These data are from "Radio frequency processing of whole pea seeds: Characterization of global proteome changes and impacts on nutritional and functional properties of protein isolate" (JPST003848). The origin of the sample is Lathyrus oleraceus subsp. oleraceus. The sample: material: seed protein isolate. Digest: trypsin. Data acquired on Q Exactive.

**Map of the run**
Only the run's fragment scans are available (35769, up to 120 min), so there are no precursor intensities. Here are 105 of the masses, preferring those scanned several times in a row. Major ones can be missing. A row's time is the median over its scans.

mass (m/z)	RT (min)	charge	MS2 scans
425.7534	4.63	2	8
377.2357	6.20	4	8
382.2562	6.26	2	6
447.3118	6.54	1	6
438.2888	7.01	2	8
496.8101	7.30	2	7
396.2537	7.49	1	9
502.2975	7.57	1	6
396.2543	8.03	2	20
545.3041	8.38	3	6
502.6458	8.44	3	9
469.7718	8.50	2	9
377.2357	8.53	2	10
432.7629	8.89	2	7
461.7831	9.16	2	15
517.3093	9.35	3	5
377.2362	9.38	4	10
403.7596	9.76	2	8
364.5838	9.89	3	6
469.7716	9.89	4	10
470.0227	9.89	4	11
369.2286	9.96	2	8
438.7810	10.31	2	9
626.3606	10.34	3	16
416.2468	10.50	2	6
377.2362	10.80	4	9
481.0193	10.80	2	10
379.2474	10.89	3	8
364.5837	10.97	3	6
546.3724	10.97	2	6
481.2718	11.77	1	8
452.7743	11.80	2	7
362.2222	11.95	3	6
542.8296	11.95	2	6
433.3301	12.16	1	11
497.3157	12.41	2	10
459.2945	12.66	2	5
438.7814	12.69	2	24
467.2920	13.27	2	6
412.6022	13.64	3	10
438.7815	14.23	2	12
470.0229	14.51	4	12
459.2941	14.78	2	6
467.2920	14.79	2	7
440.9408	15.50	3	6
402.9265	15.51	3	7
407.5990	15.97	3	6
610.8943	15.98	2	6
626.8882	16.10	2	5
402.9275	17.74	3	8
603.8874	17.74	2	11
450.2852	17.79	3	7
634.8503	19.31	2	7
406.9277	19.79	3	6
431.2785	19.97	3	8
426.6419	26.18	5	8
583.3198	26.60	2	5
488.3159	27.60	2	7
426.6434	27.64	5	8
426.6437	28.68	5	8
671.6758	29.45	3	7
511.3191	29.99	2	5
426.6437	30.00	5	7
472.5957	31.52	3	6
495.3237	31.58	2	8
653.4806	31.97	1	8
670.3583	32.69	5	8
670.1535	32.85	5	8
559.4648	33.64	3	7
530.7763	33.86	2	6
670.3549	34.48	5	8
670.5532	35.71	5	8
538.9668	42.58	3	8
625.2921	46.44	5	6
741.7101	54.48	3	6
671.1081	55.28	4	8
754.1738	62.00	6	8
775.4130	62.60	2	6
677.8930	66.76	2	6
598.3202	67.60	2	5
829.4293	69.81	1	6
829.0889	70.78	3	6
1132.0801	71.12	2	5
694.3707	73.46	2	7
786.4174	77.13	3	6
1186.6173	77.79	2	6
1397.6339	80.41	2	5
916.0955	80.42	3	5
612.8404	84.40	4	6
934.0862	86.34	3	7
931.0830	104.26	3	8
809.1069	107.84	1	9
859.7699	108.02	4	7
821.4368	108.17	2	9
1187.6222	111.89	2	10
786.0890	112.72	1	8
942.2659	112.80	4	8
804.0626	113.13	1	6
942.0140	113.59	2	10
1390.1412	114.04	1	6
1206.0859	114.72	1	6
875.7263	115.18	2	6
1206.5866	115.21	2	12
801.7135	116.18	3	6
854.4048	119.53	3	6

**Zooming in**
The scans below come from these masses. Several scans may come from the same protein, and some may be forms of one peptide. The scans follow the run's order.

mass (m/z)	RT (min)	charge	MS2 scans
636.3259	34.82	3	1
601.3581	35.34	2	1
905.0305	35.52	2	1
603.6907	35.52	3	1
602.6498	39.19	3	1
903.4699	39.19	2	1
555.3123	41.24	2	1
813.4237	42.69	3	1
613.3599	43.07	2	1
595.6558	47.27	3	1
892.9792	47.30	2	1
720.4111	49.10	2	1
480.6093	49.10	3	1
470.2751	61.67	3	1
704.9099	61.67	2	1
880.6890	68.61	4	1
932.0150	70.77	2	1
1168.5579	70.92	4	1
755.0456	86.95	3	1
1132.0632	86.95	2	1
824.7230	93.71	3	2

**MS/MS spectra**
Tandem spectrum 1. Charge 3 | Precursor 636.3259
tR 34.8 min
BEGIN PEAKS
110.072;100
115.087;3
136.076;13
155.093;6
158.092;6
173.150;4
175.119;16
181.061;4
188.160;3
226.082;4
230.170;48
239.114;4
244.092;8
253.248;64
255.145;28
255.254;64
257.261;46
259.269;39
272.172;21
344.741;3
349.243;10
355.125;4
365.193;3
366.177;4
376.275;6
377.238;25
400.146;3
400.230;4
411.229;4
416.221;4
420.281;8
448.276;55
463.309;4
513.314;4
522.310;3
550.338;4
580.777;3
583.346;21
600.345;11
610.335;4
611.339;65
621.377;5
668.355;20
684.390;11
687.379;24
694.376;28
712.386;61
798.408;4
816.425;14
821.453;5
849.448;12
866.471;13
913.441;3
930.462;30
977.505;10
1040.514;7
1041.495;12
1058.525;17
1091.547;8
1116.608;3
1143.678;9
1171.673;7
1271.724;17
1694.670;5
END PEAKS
Sequences that fit: {"[+229.1629]-FAYTHQNESSLQPR": "99%"}
From: DUF3700 domain-containing protein (KIW84_041132, A0A9D4X958)
Assigned peaks: 175.119 = y1, 272.172 = y2, 400.230 = y3, 513.314 = y4, 600.345 = y5, 687.379 = y6, 816.425 = y7, 930.462 = y8, 1058.525 = y9, 377.238 = b1, 448.276 = b2, 611.339 = b3, 712.386 = b4, 849.448 = b5, 977.505 = b6, 1091.547 = b7, 158.092 = y1-NH3, 255.145 = y2-NH3, 798.408 = y7-H2O, 913.441 = y8-NH3, 1040.514 = y9-H2O, 1041.495 = y9-NH3, 694.376 = b4-H2O, 416.221 = b5-H2O(2+), 349.243 = a1, 420.281 = a2, 583.346 = a3, 684.390 = a4, 821.453 = a5, 226.082 = int(NE-H2O), 239.114 = int(TH), 244.092 = int(NE), 110.072 = H immonium, 136.076 = Y immonium, 230.170 = cleaved tag

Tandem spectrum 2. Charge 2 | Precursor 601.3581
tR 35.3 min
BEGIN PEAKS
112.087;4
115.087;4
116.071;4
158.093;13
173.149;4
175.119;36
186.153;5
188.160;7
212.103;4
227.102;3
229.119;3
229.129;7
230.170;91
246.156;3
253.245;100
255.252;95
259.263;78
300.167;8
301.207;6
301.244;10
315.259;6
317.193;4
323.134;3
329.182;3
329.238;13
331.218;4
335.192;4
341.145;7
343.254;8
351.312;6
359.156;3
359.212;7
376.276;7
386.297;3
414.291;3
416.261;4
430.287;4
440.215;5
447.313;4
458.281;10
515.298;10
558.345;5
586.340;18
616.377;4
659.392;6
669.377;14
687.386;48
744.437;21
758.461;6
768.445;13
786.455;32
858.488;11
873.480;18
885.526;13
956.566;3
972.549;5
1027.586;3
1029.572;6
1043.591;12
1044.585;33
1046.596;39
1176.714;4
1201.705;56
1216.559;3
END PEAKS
Sequences that fit: {"[+229.1629]-VEGATVVAAR": "99%"}
From: DUF3700 domain-containing protein (KIW84_041132, A0A9D4X958)
Assigned peaks: 175.119 = y1, 246.156 = y2, 317.193 = y3, 416.261 = y4, 616.377 = y6, 744.437 = y8, 873.480 = y9, 329.238 = b1, 458.281 = b2, 515.298 = b3, 586.340 = b4, 687.386 = b5, 786.455 = b6, 885.526 = b7, 956.566 = b8, 158.093 = y1-NH3, 229.129 = y2-NH3, 300.167 = y3-NH3, 669.377 = b5-H2O, 768.445 = b6-H2O, 301.244 = a1, 430.287 = a2, 558.345 = a4, 659.392 = a5, 758.461 = a6, 1201.705 = parent, 329.182 = int(GATV), 359.156 = int(EGAT), 112.087 = R-NH3 immonium, 230.170 = cleaved tag

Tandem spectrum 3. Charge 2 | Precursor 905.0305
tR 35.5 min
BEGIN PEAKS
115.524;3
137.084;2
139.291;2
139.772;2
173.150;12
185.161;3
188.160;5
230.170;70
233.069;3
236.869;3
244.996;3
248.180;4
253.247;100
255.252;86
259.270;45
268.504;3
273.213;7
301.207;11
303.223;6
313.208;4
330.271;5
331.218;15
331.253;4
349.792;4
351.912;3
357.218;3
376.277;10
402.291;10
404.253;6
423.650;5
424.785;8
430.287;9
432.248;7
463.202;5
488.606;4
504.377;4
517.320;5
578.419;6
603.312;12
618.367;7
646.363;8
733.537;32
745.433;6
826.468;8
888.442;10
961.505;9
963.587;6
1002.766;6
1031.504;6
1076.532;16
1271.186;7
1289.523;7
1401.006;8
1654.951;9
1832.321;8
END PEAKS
Sequences that fit: {"[+229.1629]-TVSEVTDDK[+229.1629]K[+229.1629]": "99%"}
From: peptidylprolyl isomerase (KIW84_046116, A0A9D4XQM5)
Assigned peaks: 376.277 = y1, 733.537 = y2, 963.587 = y4, 331.218 = b1, 430.287 = b2, 517.320 = b3, 646.363 = b4, 745.433 = b5, 961.505 = b7, 1076.532 = b8, 303.223 = a1, 402.291 = a2, 618.367 = a4, 230.170 = cleaved tag

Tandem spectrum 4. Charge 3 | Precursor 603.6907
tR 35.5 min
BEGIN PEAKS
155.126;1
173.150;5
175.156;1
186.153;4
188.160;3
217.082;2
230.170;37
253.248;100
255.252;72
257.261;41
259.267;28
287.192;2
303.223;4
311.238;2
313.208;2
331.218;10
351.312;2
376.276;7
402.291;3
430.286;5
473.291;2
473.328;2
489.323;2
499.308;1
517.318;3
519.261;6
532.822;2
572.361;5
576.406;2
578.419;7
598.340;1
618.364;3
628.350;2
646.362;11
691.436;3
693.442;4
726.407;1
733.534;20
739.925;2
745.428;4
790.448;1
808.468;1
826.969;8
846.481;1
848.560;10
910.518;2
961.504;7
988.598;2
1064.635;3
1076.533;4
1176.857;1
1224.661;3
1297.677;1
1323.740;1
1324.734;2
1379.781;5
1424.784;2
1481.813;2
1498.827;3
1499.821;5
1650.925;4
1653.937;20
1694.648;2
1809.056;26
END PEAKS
The same neutral mass as scan 3, at another charge and at about the same time. The peaks in common include that scan's b2, b3, b4, b5, b7, b8, y1 and y2.
Sequences that fit: {"[+229.1629]-TVSEVTDDK[+229.1629]K[+229.1629]": "99%"}
From: peptidylprolyl isomerase (KIW84_046116, A0A9D4XQM5)
Assigned peaks: 376.276 = y1, 733.534 = y2, 848.560 = y3, 1064.635 = y5, 532.822 = y5(2+), 1379.781 = y8, 739.925 = y9(2+), 331.218 = b1, 430.286 = b2, 517.318 = b3, 646.362 = b4, 745.428 = b5, 846.481 = b6, 961.504 = b7, 1076.533 = b8, 473.291 = y4-H2O(2+), 499.308 = b3-H2O, 628.350 = b4-H2O, 303.223 = a1, 402.291 = a2, 489.323 = a3, 618.364 = a4, 1809.056 = parent, 230.170 = cleaved tag

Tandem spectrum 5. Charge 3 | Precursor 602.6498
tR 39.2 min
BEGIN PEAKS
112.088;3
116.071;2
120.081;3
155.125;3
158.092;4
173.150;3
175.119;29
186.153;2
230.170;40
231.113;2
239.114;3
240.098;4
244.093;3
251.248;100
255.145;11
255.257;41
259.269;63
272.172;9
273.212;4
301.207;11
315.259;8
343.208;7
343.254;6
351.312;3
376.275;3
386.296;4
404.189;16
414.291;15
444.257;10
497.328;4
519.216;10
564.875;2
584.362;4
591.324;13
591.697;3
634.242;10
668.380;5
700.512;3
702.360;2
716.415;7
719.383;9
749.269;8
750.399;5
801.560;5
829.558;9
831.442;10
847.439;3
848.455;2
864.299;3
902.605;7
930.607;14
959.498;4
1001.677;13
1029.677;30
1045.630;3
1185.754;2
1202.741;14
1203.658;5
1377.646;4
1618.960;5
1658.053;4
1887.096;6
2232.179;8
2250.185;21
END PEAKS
Sequences that fit: {"[+229.1629]-AITSNDQQQFTAPR": "99%"}
From: 12-oxophytodienoate reductase 11 (PsOPR4, Q76FR8)
Assigned peaks: 175.119 = y1, 272.172 = y2, 343.208 = y3, 444.257 = y4, 591.324 = y5, 719.383 = y6, 847.439 = y7, 301.207 = b1, 414.291 = b2, 716.415 = b5, 831.442 = b6, 959.498 = b7, 158.092 = y1-NH3, 255.145 = y2-NH3, 702.360 = y6-NH3, 497.328 = b3-H2O, 584.362 = b4-H2O, 273.212 = a1, 386.296 = a2, 112.088 = R-NH3 immonium, 120.081 = F immonium, 230.170 = cleaved tag
Likely also present: [+229.1629]-IK[+229.1629]ETVVGK[+229.1629]DDDDNDR [z=4] - 404.189 = y3, 519.216 = y4, 634.242 = y5, 700.512 = b2, 749.269 = y6, 829.558 = b3, 864.299 = y7, 930.607 = b4, 1029.677 = b5, 1185.754 = b7, 1377.646 = y10, 1658.053 = b9

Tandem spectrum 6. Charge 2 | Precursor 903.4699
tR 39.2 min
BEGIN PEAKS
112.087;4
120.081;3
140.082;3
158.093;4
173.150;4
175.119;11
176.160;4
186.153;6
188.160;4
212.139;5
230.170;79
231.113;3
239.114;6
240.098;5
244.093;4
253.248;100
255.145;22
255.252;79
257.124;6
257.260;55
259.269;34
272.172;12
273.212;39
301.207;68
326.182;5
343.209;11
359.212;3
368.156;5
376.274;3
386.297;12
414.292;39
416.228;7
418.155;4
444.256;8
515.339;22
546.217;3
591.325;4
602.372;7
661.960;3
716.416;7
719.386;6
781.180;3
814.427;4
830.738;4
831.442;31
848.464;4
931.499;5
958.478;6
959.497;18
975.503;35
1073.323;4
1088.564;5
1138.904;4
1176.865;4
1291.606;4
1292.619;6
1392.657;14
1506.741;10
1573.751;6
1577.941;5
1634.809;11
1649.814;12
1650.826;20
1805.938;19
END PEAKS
Same neutral mass as scan 5, at another charge and at about the same time. The peaks in common include scan 5's b6, b7, y1, y2, y3, y4, y5 and y6.
Sequences that fit: {"[+229.1629]-AITSNDQQQFTAPR": "99%"}
From: 12-oxophytodienoate reductase 11 (PsOPR4, Q76FR8)
Assigned peaks: 175.119 = y1, 272.172 = y2, 343.209 = y3, 444.256 = y4, 591.325 = y5, 719.386 = y6, 975.503 = y8, 1291.606 = y11, 1392.657 = y12, 301.207 = b1, 414.292 = b2, 515.339 = b3, 602.372 = b4, 716.416 = b5, 831.442 = b6, 959.497 = b7, 158.093 = y1-NH3, 255.145 = y2-NH3, 326.182 = y3-NH3, 958.478 = y8-NH3, 273.212 = a1, 386.297 = a2, 931.499 = a7, 1805.938 = parent, 244.093 = int(DQ), 257.124 = int(QQ), 418.155 = int(TSND), 112.087 = R-NH3 immonium, 120.081 = F immonium, 230.170 = cleaved tag, 1292.619 = y11 M+1

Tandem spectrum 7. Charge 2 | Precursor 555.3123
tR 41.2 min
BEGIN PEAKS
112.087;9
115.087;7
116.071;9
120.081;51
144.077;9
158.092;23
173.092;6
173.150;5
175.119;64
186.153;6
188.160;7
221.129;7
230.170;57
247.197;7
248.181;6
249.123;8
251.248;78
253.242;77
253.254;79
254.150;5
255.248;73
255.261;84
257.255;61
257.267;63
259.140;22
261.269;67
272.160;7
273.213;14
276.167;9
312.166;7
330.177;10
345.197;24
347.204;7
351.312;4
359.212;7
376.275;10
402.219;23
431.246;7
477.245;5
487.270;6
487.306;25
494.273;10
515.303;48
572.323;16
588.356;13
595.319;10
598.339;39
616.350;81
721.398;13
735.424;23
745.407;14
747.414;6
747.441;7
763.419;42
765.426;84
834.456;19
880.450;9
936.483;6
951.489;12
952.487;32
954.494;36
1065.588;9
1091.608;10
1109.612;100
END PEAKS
Sequences that fit: {"[+229.1629]-DGLTFATR": "99%"}
From: Peroxidase (KIW84_065152, A0A9D4WDI6)
Assigned peaks: 175.119 = y1, 276.167 = y2, 347.204 = y3, 494.273 = y4, 595.319 = y5, 765.426 = y7, 345.197 = b1, 402.219 = b2, 515.303 = b3, 616.350 = b4, 763.419 = b5, 834.456 = b6, 158.092 = y1-NH3, 259.140 = y2-NH3, 330.177 = y3-NH3, 477.245 = y4-NH3, 747.414 = y7-H2O, 598.339 = b4-H2O, 745.407 = b5-H2O, 487.306 = a3, 588.356 = a4, 735.424 = a5, 1109.612 = parent, 254.150 = int(GLT-H2O), 272.160 = int(GLT), 112.087 = R-NH3 immonium, 120.081 = F immonium, 230.170 = cleaved tag

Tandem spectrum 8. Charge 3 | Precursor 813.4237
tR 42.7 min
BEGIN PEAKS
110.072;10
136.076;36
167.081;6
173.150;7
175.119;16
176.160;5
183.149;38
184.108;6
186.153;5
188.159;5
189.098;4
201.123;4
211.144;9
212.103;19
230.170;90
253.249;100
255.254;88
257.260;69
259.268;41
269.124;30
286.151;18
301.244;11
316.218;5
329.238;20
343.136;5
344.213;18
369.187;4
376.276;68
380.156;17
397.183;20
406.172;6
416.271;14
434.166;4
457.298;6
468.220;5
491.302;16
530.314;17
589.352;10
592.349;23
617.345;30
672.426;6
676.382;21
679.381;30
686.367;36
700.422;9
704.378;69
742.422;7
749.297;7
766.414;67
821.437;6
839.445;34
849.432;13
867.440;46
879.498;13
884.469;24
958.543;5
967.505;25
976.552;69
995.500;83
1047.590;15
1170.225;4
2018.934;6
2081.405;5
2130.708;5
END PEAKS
Sequences that fit: {"[+229.1629]-VSNSSYQPNGQAPISSTDK[+229.1629]": "99%"}
From: 12-oxophytodienoate reductase 11 (PsOPR4, Q76FR8)
Assigned peaks: 376.276 = y1, 491.302 = y2, 592.349 = y3, 679.381 = y4, 766.414 = y5, 879.498 = y6, 976.552 = y7, 1047.590 = y8, 329.238 = b1, 416.271 = b2, 530.314 = b3, 617.345 = b4, 704.378 = b5, 867.440 = b6, 995.500 = b7, 958.543 = y7-H2O, 686.367 = b5-H2O, 849.432 = b6-H2O, 301.244 = a1, 589.352 = a4, 676.382 = a5, 839.445 = a6, 967.505 = a7, 183.149 = int(PI-CO), 184.108 = int(PN-CO), 201.123 = int(IS), 211.144 = int(PI), 212.103 = int(PN), 269.124 = int(PNG), 397.183 = int(QPNG), 468.220 = int(PNGQA), 136.076 = Y immonium, 230.170 = cleaved tag

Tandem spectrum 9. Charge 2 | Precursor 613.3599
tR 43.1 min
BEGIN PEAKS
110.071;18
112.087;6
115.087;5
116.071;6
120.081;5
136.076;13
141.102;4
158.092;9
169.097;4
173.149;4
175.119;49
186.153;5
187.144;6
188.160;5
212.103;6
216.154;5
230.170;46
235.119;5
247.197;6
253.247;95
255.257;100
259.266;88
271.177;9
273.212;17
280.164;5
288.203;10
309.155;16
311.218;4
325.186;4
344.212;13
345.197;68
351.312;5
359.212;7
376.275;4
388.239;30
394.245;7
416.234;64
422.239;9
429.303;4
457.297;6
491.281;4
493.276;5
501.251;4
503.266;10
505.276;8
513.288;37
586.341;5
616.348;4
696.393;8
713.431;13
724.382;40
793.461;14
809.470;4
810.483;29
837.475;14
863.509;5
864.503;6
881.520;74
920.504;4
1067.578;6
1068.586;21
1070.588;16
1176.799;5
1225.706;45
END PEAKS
Sequences that fit: {"[+229.1629]-DAPPNLTLR": "99%"}
From: Peroxidase (KIW84_065152, A0A9D4WDI6)
Assigned peaks: 175.119 = y1, 288.203 = y2, 713.431 = y6, 810.483 = y7, 881.520 = y8, 345.197 = b1, 416.234 = b2, 513.288 = b3, 724.382 = b5, 837.475 = b6, 158.092 = y1-NH3, 271.177 = y2-NH3, 793.461 = y7-NH3, 863.509 = y8-H2O, 920.504 = b7-H2O, 388.239 = a2, 809.470 = a6, 1225.706 = parent, 141.102 = int(AP-CO), 169.097 = int(AP), 212.103 = int(PN), 309.155 = int(PPN), 325.186 = int(PNL), 422.239 = int(PPNL), 112.087 = R-NH3 immonium, 230.170 = cleaved tag

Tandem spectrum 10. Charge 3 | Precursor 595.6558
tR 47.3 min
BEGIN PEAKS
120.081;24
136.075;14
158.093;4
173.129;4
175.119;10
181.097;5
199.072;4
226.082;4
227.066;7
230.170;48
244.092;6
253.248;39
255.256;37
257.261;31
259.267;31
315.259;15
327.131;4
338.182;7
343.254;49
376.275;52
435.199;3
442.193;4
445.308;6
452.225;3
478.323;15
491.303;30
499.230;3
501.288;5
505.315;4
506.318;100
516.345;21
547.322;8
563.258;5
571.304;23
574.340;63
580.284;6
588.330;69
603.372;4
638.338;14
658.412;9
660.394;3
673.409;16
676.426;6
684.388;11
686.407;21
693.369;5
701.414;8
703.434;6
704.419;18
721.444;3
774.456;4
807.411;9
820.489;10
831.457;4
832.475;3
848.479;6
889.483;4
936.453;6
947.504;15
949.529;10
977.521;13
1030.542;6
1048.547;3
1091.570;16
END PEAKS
Sequences that fit: {"[+229.1629]-LYPTQDTVM[+15.9949]DK[+229.1629]": "99%"}
From: Peroxidase (KIW84_065152, A0A9D4WDI6)
Assigned peaks: 376.275 = y1, 491.303 = y2, 638.338 = y3, 343.254 = b1, 506.318 = b2, 603.372 = b3, 704.419 = b4, 832.475 = b5, 947.504 = b6, 1048.547 = b7, 574.340 = y3-CH4SO, 673.409 = y4-CH4SO, 774.456 = y5-CH4SO, 889.483 = y6-CH4SO, 936.453 = y6-NH3, 686.407 = b4-H2O, 1030.542 = b7-H2O, 315.259 = a1, 478.323 = a2, 676.426 = a4, 442.193 = int(PTQD), 136.075 = Y immonium, 230.170 = cleaved tag
Likely also present: [+229.1629]-RSDLFENLQNYR [z=3] - 175.119 = y1, 338.182 = y2, 452.225 = y3, 580.284 = y4, 588.330 = b3, 693.369 = y5, 701.414 = b4, 807.411 = y6, 848.479 = b5, 977.521 = b6, 1091.570 = b7

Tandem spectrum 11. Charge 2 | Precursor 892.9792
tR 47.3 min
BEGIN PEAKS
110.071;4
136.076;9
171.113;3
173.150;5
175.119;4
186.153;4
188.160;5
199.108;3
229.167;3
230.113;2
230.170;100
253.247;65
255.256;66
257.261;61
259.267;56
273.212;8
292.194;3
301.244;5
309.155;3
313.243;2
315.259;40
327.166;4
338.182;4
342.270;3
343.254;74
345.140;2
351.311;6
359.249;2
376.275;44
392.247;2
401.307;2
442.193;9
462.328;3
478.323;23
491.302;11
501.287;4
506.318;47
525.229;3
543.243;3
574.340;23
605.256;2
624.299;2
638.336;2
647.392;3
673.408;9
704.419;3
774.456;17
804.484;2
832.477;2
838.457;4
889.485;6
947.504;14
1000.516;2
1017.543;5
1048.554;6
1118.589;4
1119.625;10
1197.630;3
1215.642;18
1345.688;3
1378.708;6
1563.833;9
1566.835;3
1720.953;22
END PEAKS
Same neutral mass as scan 10, in a different charge state and at about the same time. Recurring here: scan 10's b2, b4, b5, b6, b7, y1, y2 and y3.
Sequences that fit: {"[+229.1629]-LYPTQDTVM[+15.9949]DK[+229.1629]": "99%"}
From: Peroxidase (KIW84_065152, A0A9D4WDI6)
Assigned peaks: 376.275 = y1, 491.302 = y2, 638.336 = y3, 838.457 = y5, 343.254 = b1, 506.318 = b2, 704.419 = b4, 832.477 = b5, 947.504 = b6, 1048.554 = b7, 359.249 = y1-NH3, 574.340 = y3-CH4SO, 673.408 = y4-CH4SO, 774.456 = y5-CH4SO, 889.485 = y6-CH4SO, 1017.543 = y7-CH4SO, 1118.589 = y8-CH4SO, 1215.642 = y9-CH4SO, 1378.708 = y10-CH4SO, 1345.688 = b10-CH4SO, 315.259 = a1, 478.323 = a2, 804.484 = a5, 309.155 = int(PTQ-H2O), 327.166 = int(PTQ), 345.140 = int(TQD), 442.193 = int(PTQD), 543.243 = int(PTQDT), 136.076 = Y immonium, 230.170 = cleaved tag

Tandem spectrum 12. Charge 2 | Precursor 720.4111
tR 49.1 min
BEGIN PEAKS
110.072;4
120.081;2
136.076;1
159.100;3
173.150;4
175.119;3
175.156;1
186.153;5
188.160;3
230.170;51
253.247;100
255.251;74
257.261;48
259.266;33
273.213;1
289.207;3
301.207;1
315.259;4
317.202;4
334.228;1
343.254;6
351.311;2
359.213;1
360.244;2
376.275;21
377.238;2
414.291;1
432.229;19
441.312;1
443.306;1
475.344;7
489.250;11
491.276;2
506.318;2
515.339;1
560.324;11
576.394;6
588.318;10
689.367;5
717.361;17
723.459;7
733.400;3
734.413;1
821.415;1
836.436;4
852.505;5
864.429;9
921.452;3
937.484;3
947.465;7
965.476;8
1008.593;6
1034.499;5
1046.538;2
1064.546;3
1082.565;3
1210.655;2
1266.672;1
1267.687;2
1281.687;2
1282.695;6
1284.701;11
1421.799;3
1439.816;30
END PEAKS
Sequences that fit: {"[+229.1629]-SDGVEFTVK[+229.1629]": "99%"}
From: peptidylprolyl isomerase (KIW84_046116, A0A9D4XQM5)
Assigned peaks: 376.275 = y1, 475.344 = y2, 576.394 = y3, 723.459 = y4, 852.505 = y5, 1008.593 = y7, 317.202 = b1, 432.229 = b2, 489.250 = b3, 588.318 = b4, 717.361 = b5, 864.429 = b6, 965.476 = b7, 1064.546 = b8, 947.465 = b7-H2O, 1046.538 = b8-H2O, 289.207 = a1, 560.324 = a4, 689.367 = a5, 836.436 = a6, 937.484 = a7, 1439.816 = parent, 120.081 = F immonium, 230.170 = cleaved tag

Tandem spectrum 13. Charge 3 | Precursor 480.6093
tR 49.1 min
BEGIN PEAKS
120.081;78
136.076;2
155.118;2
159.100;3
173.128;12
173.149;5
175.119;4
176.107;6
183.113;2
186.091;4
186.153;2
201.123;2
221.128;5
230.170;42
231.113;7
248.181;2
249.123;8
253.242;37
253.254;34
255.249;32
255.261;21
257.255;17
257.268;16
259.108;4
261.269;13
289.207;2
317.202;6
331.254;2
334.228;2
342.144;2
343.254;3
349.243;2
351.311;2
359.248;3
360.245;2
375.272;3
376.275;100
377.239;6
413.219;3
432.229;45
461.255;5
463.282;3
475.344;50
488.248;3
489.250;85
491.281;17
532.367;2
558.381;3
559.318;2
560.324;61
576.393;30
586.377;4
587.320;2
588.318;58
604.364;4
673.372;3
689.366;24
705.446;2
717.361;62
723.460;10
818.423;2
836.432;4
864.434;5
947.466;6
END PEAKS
The same neutral mass as scan 12, in a different charge state and at about the same time. The peaks in common include that scan's b3, b4, b5, b6, y1, y2, y3 and y4.
Sequences that fit: {"[+229.1629]-SDGVEFTVK[+229.1629]": "99%"}
From: peptidylprolyl isomerase (KIW84_046116, A0A9D4XQM5)
Assigned peaks: 376.275 = y1, 475.344 = y2, 576.393 = y3, 723.460 = y4, 317.202 = b1, 432.229 = b2, 489.250 = b3, 588.318 = b4, 717.361 = b5, 864.434 = b6, 359.248 = y1-NH3, 558.381 = y3-H2O, 705.446 = y4-H2O, 947.466 = b7-H2O, 289.207 = a1, 461.255 = a3, 560.324 = a4, 689.366 = a5, 836.432 = a6, 173.128 = int(TV-CO), 183.113 = int(TV-H2O), 201.123 = int(TV), 221.128 = int(FT-CO), 231.113 = int(FT-H2O), 249.123 = int(FT), 120.081 = F immonium, 230.170 = cleaved tag

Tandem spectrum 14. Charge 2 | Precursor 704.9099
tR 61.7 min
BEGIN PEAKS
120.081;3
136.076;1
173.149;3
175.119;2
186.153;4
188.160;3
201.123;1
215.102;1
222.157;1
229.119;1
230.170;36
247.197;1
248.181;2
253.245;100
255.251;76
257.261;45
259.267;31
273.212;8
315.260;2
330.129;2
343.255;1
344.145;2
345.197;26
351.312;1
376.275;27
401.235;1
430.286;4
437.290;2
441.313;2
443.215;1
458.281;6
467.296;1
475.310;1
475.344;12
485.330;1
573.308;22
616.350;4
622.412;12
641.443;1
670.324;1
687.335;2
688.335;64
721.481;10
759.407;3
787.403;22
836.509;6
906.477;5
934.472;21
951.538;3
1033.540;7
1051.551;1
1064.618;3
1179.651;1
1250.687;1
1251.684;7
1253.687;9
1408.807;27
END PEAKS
Sequences that fit: {"[+229.1629]-DLDDVFVK[+229.1629]": "99%"}
From: peptidylprolyl isomerase (KIW84_046116, A0A9D4XQM5)
Assigned peaks: 376.275 = y1, 475.344 = y2, 622.412 = y3, 721.481 = y4, 836.509 = y5, 951.538 = y6, 1064.618 = y7, 345.197 = b1, 458.281 = b2, 573.308 = b3, 688.335 = b4, 787.403 = b5, 934.472 = b6, 1033.540 = b7, 670.324 = b4-H2O, 430.286 = a2, 759.407 = a5, 906.477 = a6, 1408.807 = parent, 330.129 = int(DDV), 344.145 = int(LDD), 443.215 = int(LDDV), 120.081 = F immonium, 230.170 = cleaved tag

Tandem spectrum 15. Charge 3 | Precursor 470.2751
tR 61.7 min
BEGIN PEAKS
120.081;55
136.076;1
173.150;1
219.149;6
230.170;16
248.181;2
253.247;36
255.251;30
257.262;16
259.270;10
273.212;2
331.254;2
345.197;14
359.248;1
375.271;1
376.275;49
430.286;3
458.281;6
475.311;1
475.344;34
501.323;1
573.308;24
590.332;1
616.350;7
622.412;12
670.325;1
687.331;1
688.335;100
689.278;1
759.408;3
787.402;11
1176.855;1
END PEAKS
The same neutral mass as scan 14, in a different charge state and at about the same time. The peaks in common include scan 14's b1, b2, b3, b4, b5, y1, y2 and y3.
Sequences that fit: {"[+229.1629]-DLDDVFVK[+229.1629]": "99%"}
From: peptidylprolyl isomerase (KIW84_046116, A0A9D4XQM5)
Assigned peaks: 376.275 = y1, 475.344 = y2, 622.412 = y3, 345.197 = b1, 458.281 = b2, 573.308 = b3, 688.335 = b4, 787.402 = b5, 359.248 = y1-NH3, 670.325 = b4-H2O, 430.286 = a2, 759.408 = a5, 120.081 = F immonium, 230.170 = cleaved tag

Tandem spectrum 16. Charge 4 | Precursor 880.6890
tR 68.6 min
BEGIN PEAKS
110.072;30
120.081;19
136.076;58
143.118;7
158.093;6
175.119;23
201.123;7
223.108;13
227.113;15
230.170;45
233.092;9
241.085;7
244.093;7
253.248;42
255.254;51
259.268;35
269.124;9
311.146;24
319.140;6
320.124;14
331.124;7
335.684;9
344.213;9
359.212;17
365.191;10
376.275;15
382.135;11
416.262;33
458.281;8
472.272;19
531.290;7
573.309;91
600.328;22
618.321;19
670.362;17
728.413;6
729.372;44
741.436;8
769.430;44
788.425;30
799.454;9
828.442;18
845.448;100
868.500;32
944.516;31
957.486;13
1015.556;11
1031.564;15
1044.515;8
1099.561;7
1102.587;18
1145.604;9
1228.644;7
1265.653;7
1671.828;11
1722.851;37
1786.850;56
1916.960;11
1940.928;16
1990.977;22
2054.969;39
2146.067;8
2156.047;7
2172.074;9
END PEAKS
Sequences that fit: {"[+229.1629]-EVDPVVYNM[+15.9949]LHEDPGNISYSAVGGLSDQIR": "99%"}
From: 26S proteasome regulatory subunit S10B B (KIW84_050505, A0A9D4WJW7)
Assigned peaks: 175.119 = y1, 416.262 = y3, 531.290 = y4, 618.321 = y5, 788.425 = y7, 845.448 = y8, 944.516 = y9, 1015.556 = y10, 1102.587 = y11, 1265.653 = y12, 359.212 = b1, 458.281 = b2, 573.309 = b3, 670.362 = b4, 769.430 = b5, 868.500 = b6, 1031.564 = b7, 1145.604 = b8, 1671.828 = b12, 1786.850 = b13, 1940.928 = b15, 2054.969 = b16, 158.093 = y1-NH3, 1228.644 = b9-CH4SO, 1722.851 = b13-CH4SO, 1990.977 = b16-CH4SO, 741.436 = a5, 201.123 = int(IS), 244.093 = int(DQ), 269.124 = int(PGN), 331.124 = int(SDQ), 382.135 = int(HED), 110.072 = H immonium, 136.076 = Y immonium, 230.170 = cleaved tag

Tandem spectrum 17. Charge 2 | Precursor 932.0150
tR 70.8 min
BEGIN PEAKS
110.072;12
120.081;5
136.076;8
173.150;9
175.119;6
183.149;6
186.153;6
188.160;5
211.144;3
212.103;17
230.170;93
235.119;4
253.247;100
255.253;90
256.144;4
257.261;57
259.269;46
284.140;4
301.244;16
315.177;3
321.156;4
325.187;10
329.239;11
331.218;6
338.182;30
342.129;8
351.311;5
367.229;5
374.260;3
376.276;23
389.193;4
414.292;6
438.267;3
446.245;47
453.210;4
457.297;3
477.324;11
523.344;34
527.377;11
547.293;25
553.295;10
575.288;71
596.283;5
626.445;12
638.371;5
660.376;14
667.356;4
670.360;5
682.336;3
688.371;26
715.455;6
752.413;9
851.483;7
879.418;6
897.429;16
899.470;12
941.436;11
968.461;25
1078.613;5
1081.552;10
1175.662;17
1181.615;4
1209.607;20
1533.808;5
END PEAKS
Sequences that fit: {"[+229.1629]-TDEIPNIVNDFK[+229.1629]": "99%"}
From: 12-oxophytodienoate reductase 11 (PsOPR4, Q76FR8)
Assigned peaks: 376.276 = y1, 523.344 = y2, 638.371 = y3, 752.413 = y4, 851.483 = y5, 1078.613 = y7, 1175.662 = y8, 331.218 = b1, 446.245 = b2, 575.288 = b3, 688.371 = b4, 899.470 = b6, 670.360 = b4-H2O, 547.293 = a3, 660.376 = a4, 325.187 = int(IPN), 120.081 = F immonium, 230.170 = cleaved tag

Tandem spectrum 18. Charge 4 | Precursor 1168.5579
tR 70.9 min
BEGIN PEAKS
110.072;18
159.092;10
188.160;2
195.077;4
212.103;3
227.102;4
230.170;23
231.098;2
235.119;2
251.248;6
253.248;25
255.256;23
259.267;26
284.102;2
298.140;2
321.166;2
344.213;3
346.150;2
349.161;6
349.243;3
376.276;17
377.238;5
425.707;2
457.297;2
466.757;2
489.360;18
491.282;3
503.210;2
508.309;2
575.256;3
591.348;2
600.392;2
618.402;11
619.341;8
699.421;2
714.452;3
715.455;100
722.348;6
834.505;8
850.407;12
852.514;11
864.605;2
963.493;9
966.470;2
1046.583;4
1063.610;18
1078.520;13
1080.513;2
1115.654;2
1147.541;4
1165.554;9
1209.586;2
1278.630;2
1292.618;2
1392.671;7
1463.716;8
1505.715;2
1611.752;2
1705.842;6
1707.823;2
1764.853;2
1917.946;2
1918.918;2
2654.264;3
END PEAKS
Sequences that fit: {"[+229.1629]-C[+45.9877]AITDAGLSVLSDAIQLSLQVLSMSGC[+45.9877]SEISNNC[+45.9877]M[+15.9949]PFLK[+229.1629]": "30%", "[+229.1629]-C[+45.9877]AITDAGISVLSDAIQLSLQVLSMSGC[+45.9877]SEISNNC[+45.9877]M[+15.9949]PFLK[+229.1629]": "30%"}
From: F-box domain-containing protein (KIW84_041329, A0A9D4XB80), if the peptide is right
Assigned peaks, assuming the first: 376.276 = y1, 489.360 = y2, 850.407 = b6, 1705.842 = b15, 230.170 = cleaved tag

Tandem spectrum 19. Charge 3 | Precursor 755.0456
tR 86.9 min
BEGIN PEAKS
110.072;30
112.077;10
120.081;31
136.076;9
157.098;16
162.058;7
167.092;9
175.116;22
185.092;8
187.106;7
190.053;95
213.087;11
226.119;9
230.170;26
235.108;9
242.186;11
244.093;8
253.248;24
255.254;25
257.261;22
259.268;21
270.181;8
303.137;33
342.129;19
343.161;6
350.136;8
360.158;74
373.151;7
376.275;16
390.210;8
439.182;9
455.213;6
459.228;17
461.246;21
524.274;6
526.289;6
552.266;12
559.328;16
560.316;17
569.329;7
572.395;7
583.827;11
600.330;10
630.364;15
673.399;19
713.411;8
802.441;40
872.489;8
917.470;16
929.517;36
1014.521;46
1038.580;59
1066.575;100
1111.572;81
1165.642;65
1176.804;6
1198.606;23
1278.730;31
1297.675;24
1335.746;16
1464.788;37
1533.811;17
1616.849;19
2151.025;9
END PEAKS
Sequences that fit: {"[+42.0106]-M[+15.9949]LGVFSSSVVSPPDELVAAGSR": "99%"}
From: DUF3700 domain-containing protein (KIW84_041132, A0A9D4X958)
Assigned peaks: 175.116 = y1, 390.210 = y4, 461.246 = y5, 560.316 = y6, 673.399 = y7, 802.441 = y8, 917.470 = y9, 1014.521 = y10, 1111.572 = y11, 1198.606 = y12, 1297.675 = y13, 190.053 = b1, 303.137 = b2, 360.158 = b3, 459.228 = b4, 162.058 = a1, 157.098 = int(GV), 185.092 = int(SP), 187.106 = int(SV), 213.087 = int(PD), 235.108 = int(FS), 270.181 = int(LGV), 342.129 = int(PDE), 439.182 = int(PPDE), 455.213 = int(PDEL), 552.266 = int(PPDEL), 120.081 = F immonium

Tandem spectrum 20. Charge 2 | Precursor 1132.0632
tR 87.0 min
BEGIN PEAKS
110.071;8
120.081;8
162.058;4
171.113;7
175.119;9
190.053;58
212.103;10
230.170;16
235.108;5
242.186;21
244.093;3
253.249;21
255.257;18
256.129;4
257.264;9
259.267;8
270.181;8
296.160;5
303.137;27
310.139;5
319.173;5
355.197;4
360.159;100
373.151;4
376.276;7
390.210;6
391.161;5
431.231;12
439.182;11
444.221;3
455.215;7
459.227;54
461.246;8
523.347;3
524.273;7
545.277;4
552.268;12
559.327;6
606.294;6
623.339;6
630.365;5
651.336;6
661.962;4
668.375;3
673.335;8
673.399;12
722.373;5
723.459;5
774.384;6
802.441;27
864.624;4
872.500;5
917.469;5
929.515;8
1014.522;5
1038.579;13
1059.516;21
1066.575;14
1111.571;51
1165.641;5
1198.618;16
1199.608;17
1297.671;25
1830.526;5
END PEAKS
Same neutral mass as scan 19, in a different charge state and at about the same time. The peaks in common include that scan's y4, y5, y7, y8, y9, y10, y11 and y13.
Sequences that fit: {"[+42.0106]-M[+15.9949]LGVFSSSVVSPPDELVAAGSR": "99%"}
From: DUF3700 domain-containing protein (KIW84_041132, A0A9D4X958)
Assigned peaks: 175.119 = y1, 319.173 = y3, 390.210 = y4, 461.246 = y5, 673.399 = y7, 802.441 = y8, 917.469 = y9, 1014.522 = y10, 1111.571 = y11, 1297.671 = y13, 190.053 = b1, 303.137 = b2, 360.159 = b3, 459.227 = b4, 606.294 = b5, 444.221 = y5-NH3, 296.160 = b3-CH4SO, 162.058 = a1, 431.231 = a4, 171.113 = int(LG), 235.108 = int(FS), 270.181 = int(LGV), 310.139 = int(PPD), 439.182 = int(PPDE), 455.215 = int(PDEL), 552.268 = int(PPDEL), 651.336 = int(PPDELV), 120.081 = F immonium

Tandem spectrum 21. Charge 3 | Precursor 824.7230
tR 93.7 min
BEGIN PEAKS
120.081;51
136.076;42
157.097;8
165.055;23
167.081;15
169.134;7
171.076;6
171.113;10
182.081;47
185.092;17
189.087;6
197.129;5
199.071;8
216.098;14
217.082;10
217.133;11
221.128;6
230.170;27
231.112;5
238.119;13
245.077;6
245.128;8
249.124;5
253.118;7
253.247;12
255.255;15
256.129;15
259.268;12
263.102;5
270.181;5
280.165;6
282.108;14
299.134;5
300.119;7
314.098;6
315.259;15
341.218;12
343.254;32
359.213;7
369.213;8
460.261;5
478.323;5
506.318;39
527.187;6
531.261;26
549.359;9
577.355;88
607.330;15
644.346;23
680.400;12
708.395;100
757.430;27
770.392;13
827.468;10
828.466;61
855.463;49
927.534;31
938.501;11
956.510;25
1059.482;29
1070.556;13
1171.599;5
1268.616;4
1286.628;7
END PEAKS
Sequences that fit: {"[+229.1629]-ETFYSSDPVIGYTDYPFLE": "65%", "[+229.1629]-ETFYSSDPVLGYTDYPFLE": "20%"}
From: a variant or close relative of 12-oxophytodienoate reductase 11 (PsOPR4, Q76FR8)
Assigned peaks, assuming the first: 359.213 = b1, 460.261 = b2, 607.330 = b3, 770.392 = b4, 1059.482 = b7, 120.081 = F immonium, 136.076 = Y immonium, 230.170 = cleaved tag

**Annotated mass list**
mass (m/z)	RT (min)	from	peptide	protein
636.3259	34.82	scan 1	[+229.1629]-FAYTHQNESSLQPR	DUF3700 domain-containing protein (A0A9D4X958)
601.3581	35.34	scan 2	[+229.1629]-VEGATVVAAR	DUF3700 domain-containing protein (A0A9D4X958)
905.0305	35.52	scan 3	[+229.1629]-TVSEVTDDK[+229.1629]K[+229.1629]	peptidylprolyl isomerase (A0A9D4XQM5)
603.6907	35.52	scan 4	[+229.1629]-TVSEVTDDK[+229.1629]K[+229.1629]	peptidylprolyl isomerase (A0A9D4XQM5)
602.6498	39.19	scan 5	[+229.1629]-AITSNDQQQFTAPR	PsOPR4
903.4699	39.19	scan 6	[+229.1629]-AITSNDQQQFTAPR	PsOPR4
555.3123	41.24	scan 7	[+229.1629]-DGLTFATR	Peroxidase (A0A9D4WDI6)
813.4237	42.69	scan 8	[+229.1629]-VSNSSYQPNGQAPISSTDK[+229.1629]	PsOPR4
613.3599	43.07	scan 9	[+229.1629]-DAPPNLTLR	Peroxidase (A0A9D4WDI6)
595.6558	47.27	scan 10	[+229.1629]-LYPTQDTVM[+15.9949]DK[+229.1629]	Peroxidase (A0A9D4WDI6)
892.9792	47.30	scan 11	[+229.1629]-LYPTQDTVM[+15.9949]DK[+229.1629]	Peroxidase (A0A9D4WDI6)
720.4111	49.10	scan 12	[+229.1629]-SDGVEFTVK[+229.1629]	peptidylprolyl isomerase (A0A9D4XQM5)
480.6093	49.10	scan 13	[+229.1629]-SDGVEFTVK[+229.1629]	peptidylprolyl isomerase (A0A9D4XQM5)
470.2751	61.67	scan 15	[+229.1629]-DLDDVFVK[+229.1629]	peptidylprolyl isomerase (A0A9D4XQM5)
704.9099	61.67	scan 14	[+229.1629]-DLDDVFVK[+229.1629]	peptidylprolyl isomerase (A0A9D4XQM5)
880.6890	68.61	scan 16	[+229.1629]-EVDPVVYNM[+15.9949]LHEDPGNISYSAVGGLSDQIR	26S proteasome regulatory subunit S10B B (A0A9D4WJW7)
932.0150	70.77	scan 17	[+229.1629]-TDEIPNIVNDFK[+229.1629]	PsOPR4
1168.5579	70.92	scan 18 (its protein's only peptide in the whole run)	[+229.1629]-C[+45.9877]AITDAGLSVLSDAIQLSLQVLSMSGC[+45.9877]SEISNNC[+45.9877]M[+15.9949]PFLK[+229.1629] (only a guess)	F-box domain-containing protein (A0A9D4XB80), if the peptide is right (rests on one peptide)
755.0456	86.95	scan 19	[+42.0106]-M[+15.9949]LGVFSSSVVSPPDELVAAGSR	DUF3700 domain-containing protein (A0A9D4X958)
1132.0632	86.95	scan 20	[+42.0106]-M[+15.9949]LGVFSSSVVSPPDELVAAGSR	DUF3700 domain-containing protein (A0A9D4X958)
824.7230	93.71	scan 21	[+229.1629]-ETFYSSDPVIGYTDYPFLE (I or L uncertain)	a variant or close relative of PsOPR4

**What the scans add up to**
- Scans 1, 2, 19 and 20: 3 peptides of DUF3700 domain-containing protein (KIW84_041132, A0A9D4X958). These scans cover residues 1-22, 55-68 and 226-235 of its 236 residues.
- Scans 3, 4, 12, 13, 14 and 15: 3 peptides of peptidylprolyl isomerase (KIW84_046116, A0A9D4XQM5). These scans cover residues 173-180, 194-202 and 264-273 of its 575 residues.
- Scans 5, 6, 8, 17 and 21: 4 peptides of 12-oxophytodienoate reductase 11 (PsOPR4, Q76FR8) or of its close relatives.
- Scans 7, 9, 10 and 11: 3 peptides of Peroxidase (KIW84_065152, A0A9D4WDI6). These scans cover residues 100-108, 160-167 and 219-229 of its 352 residues.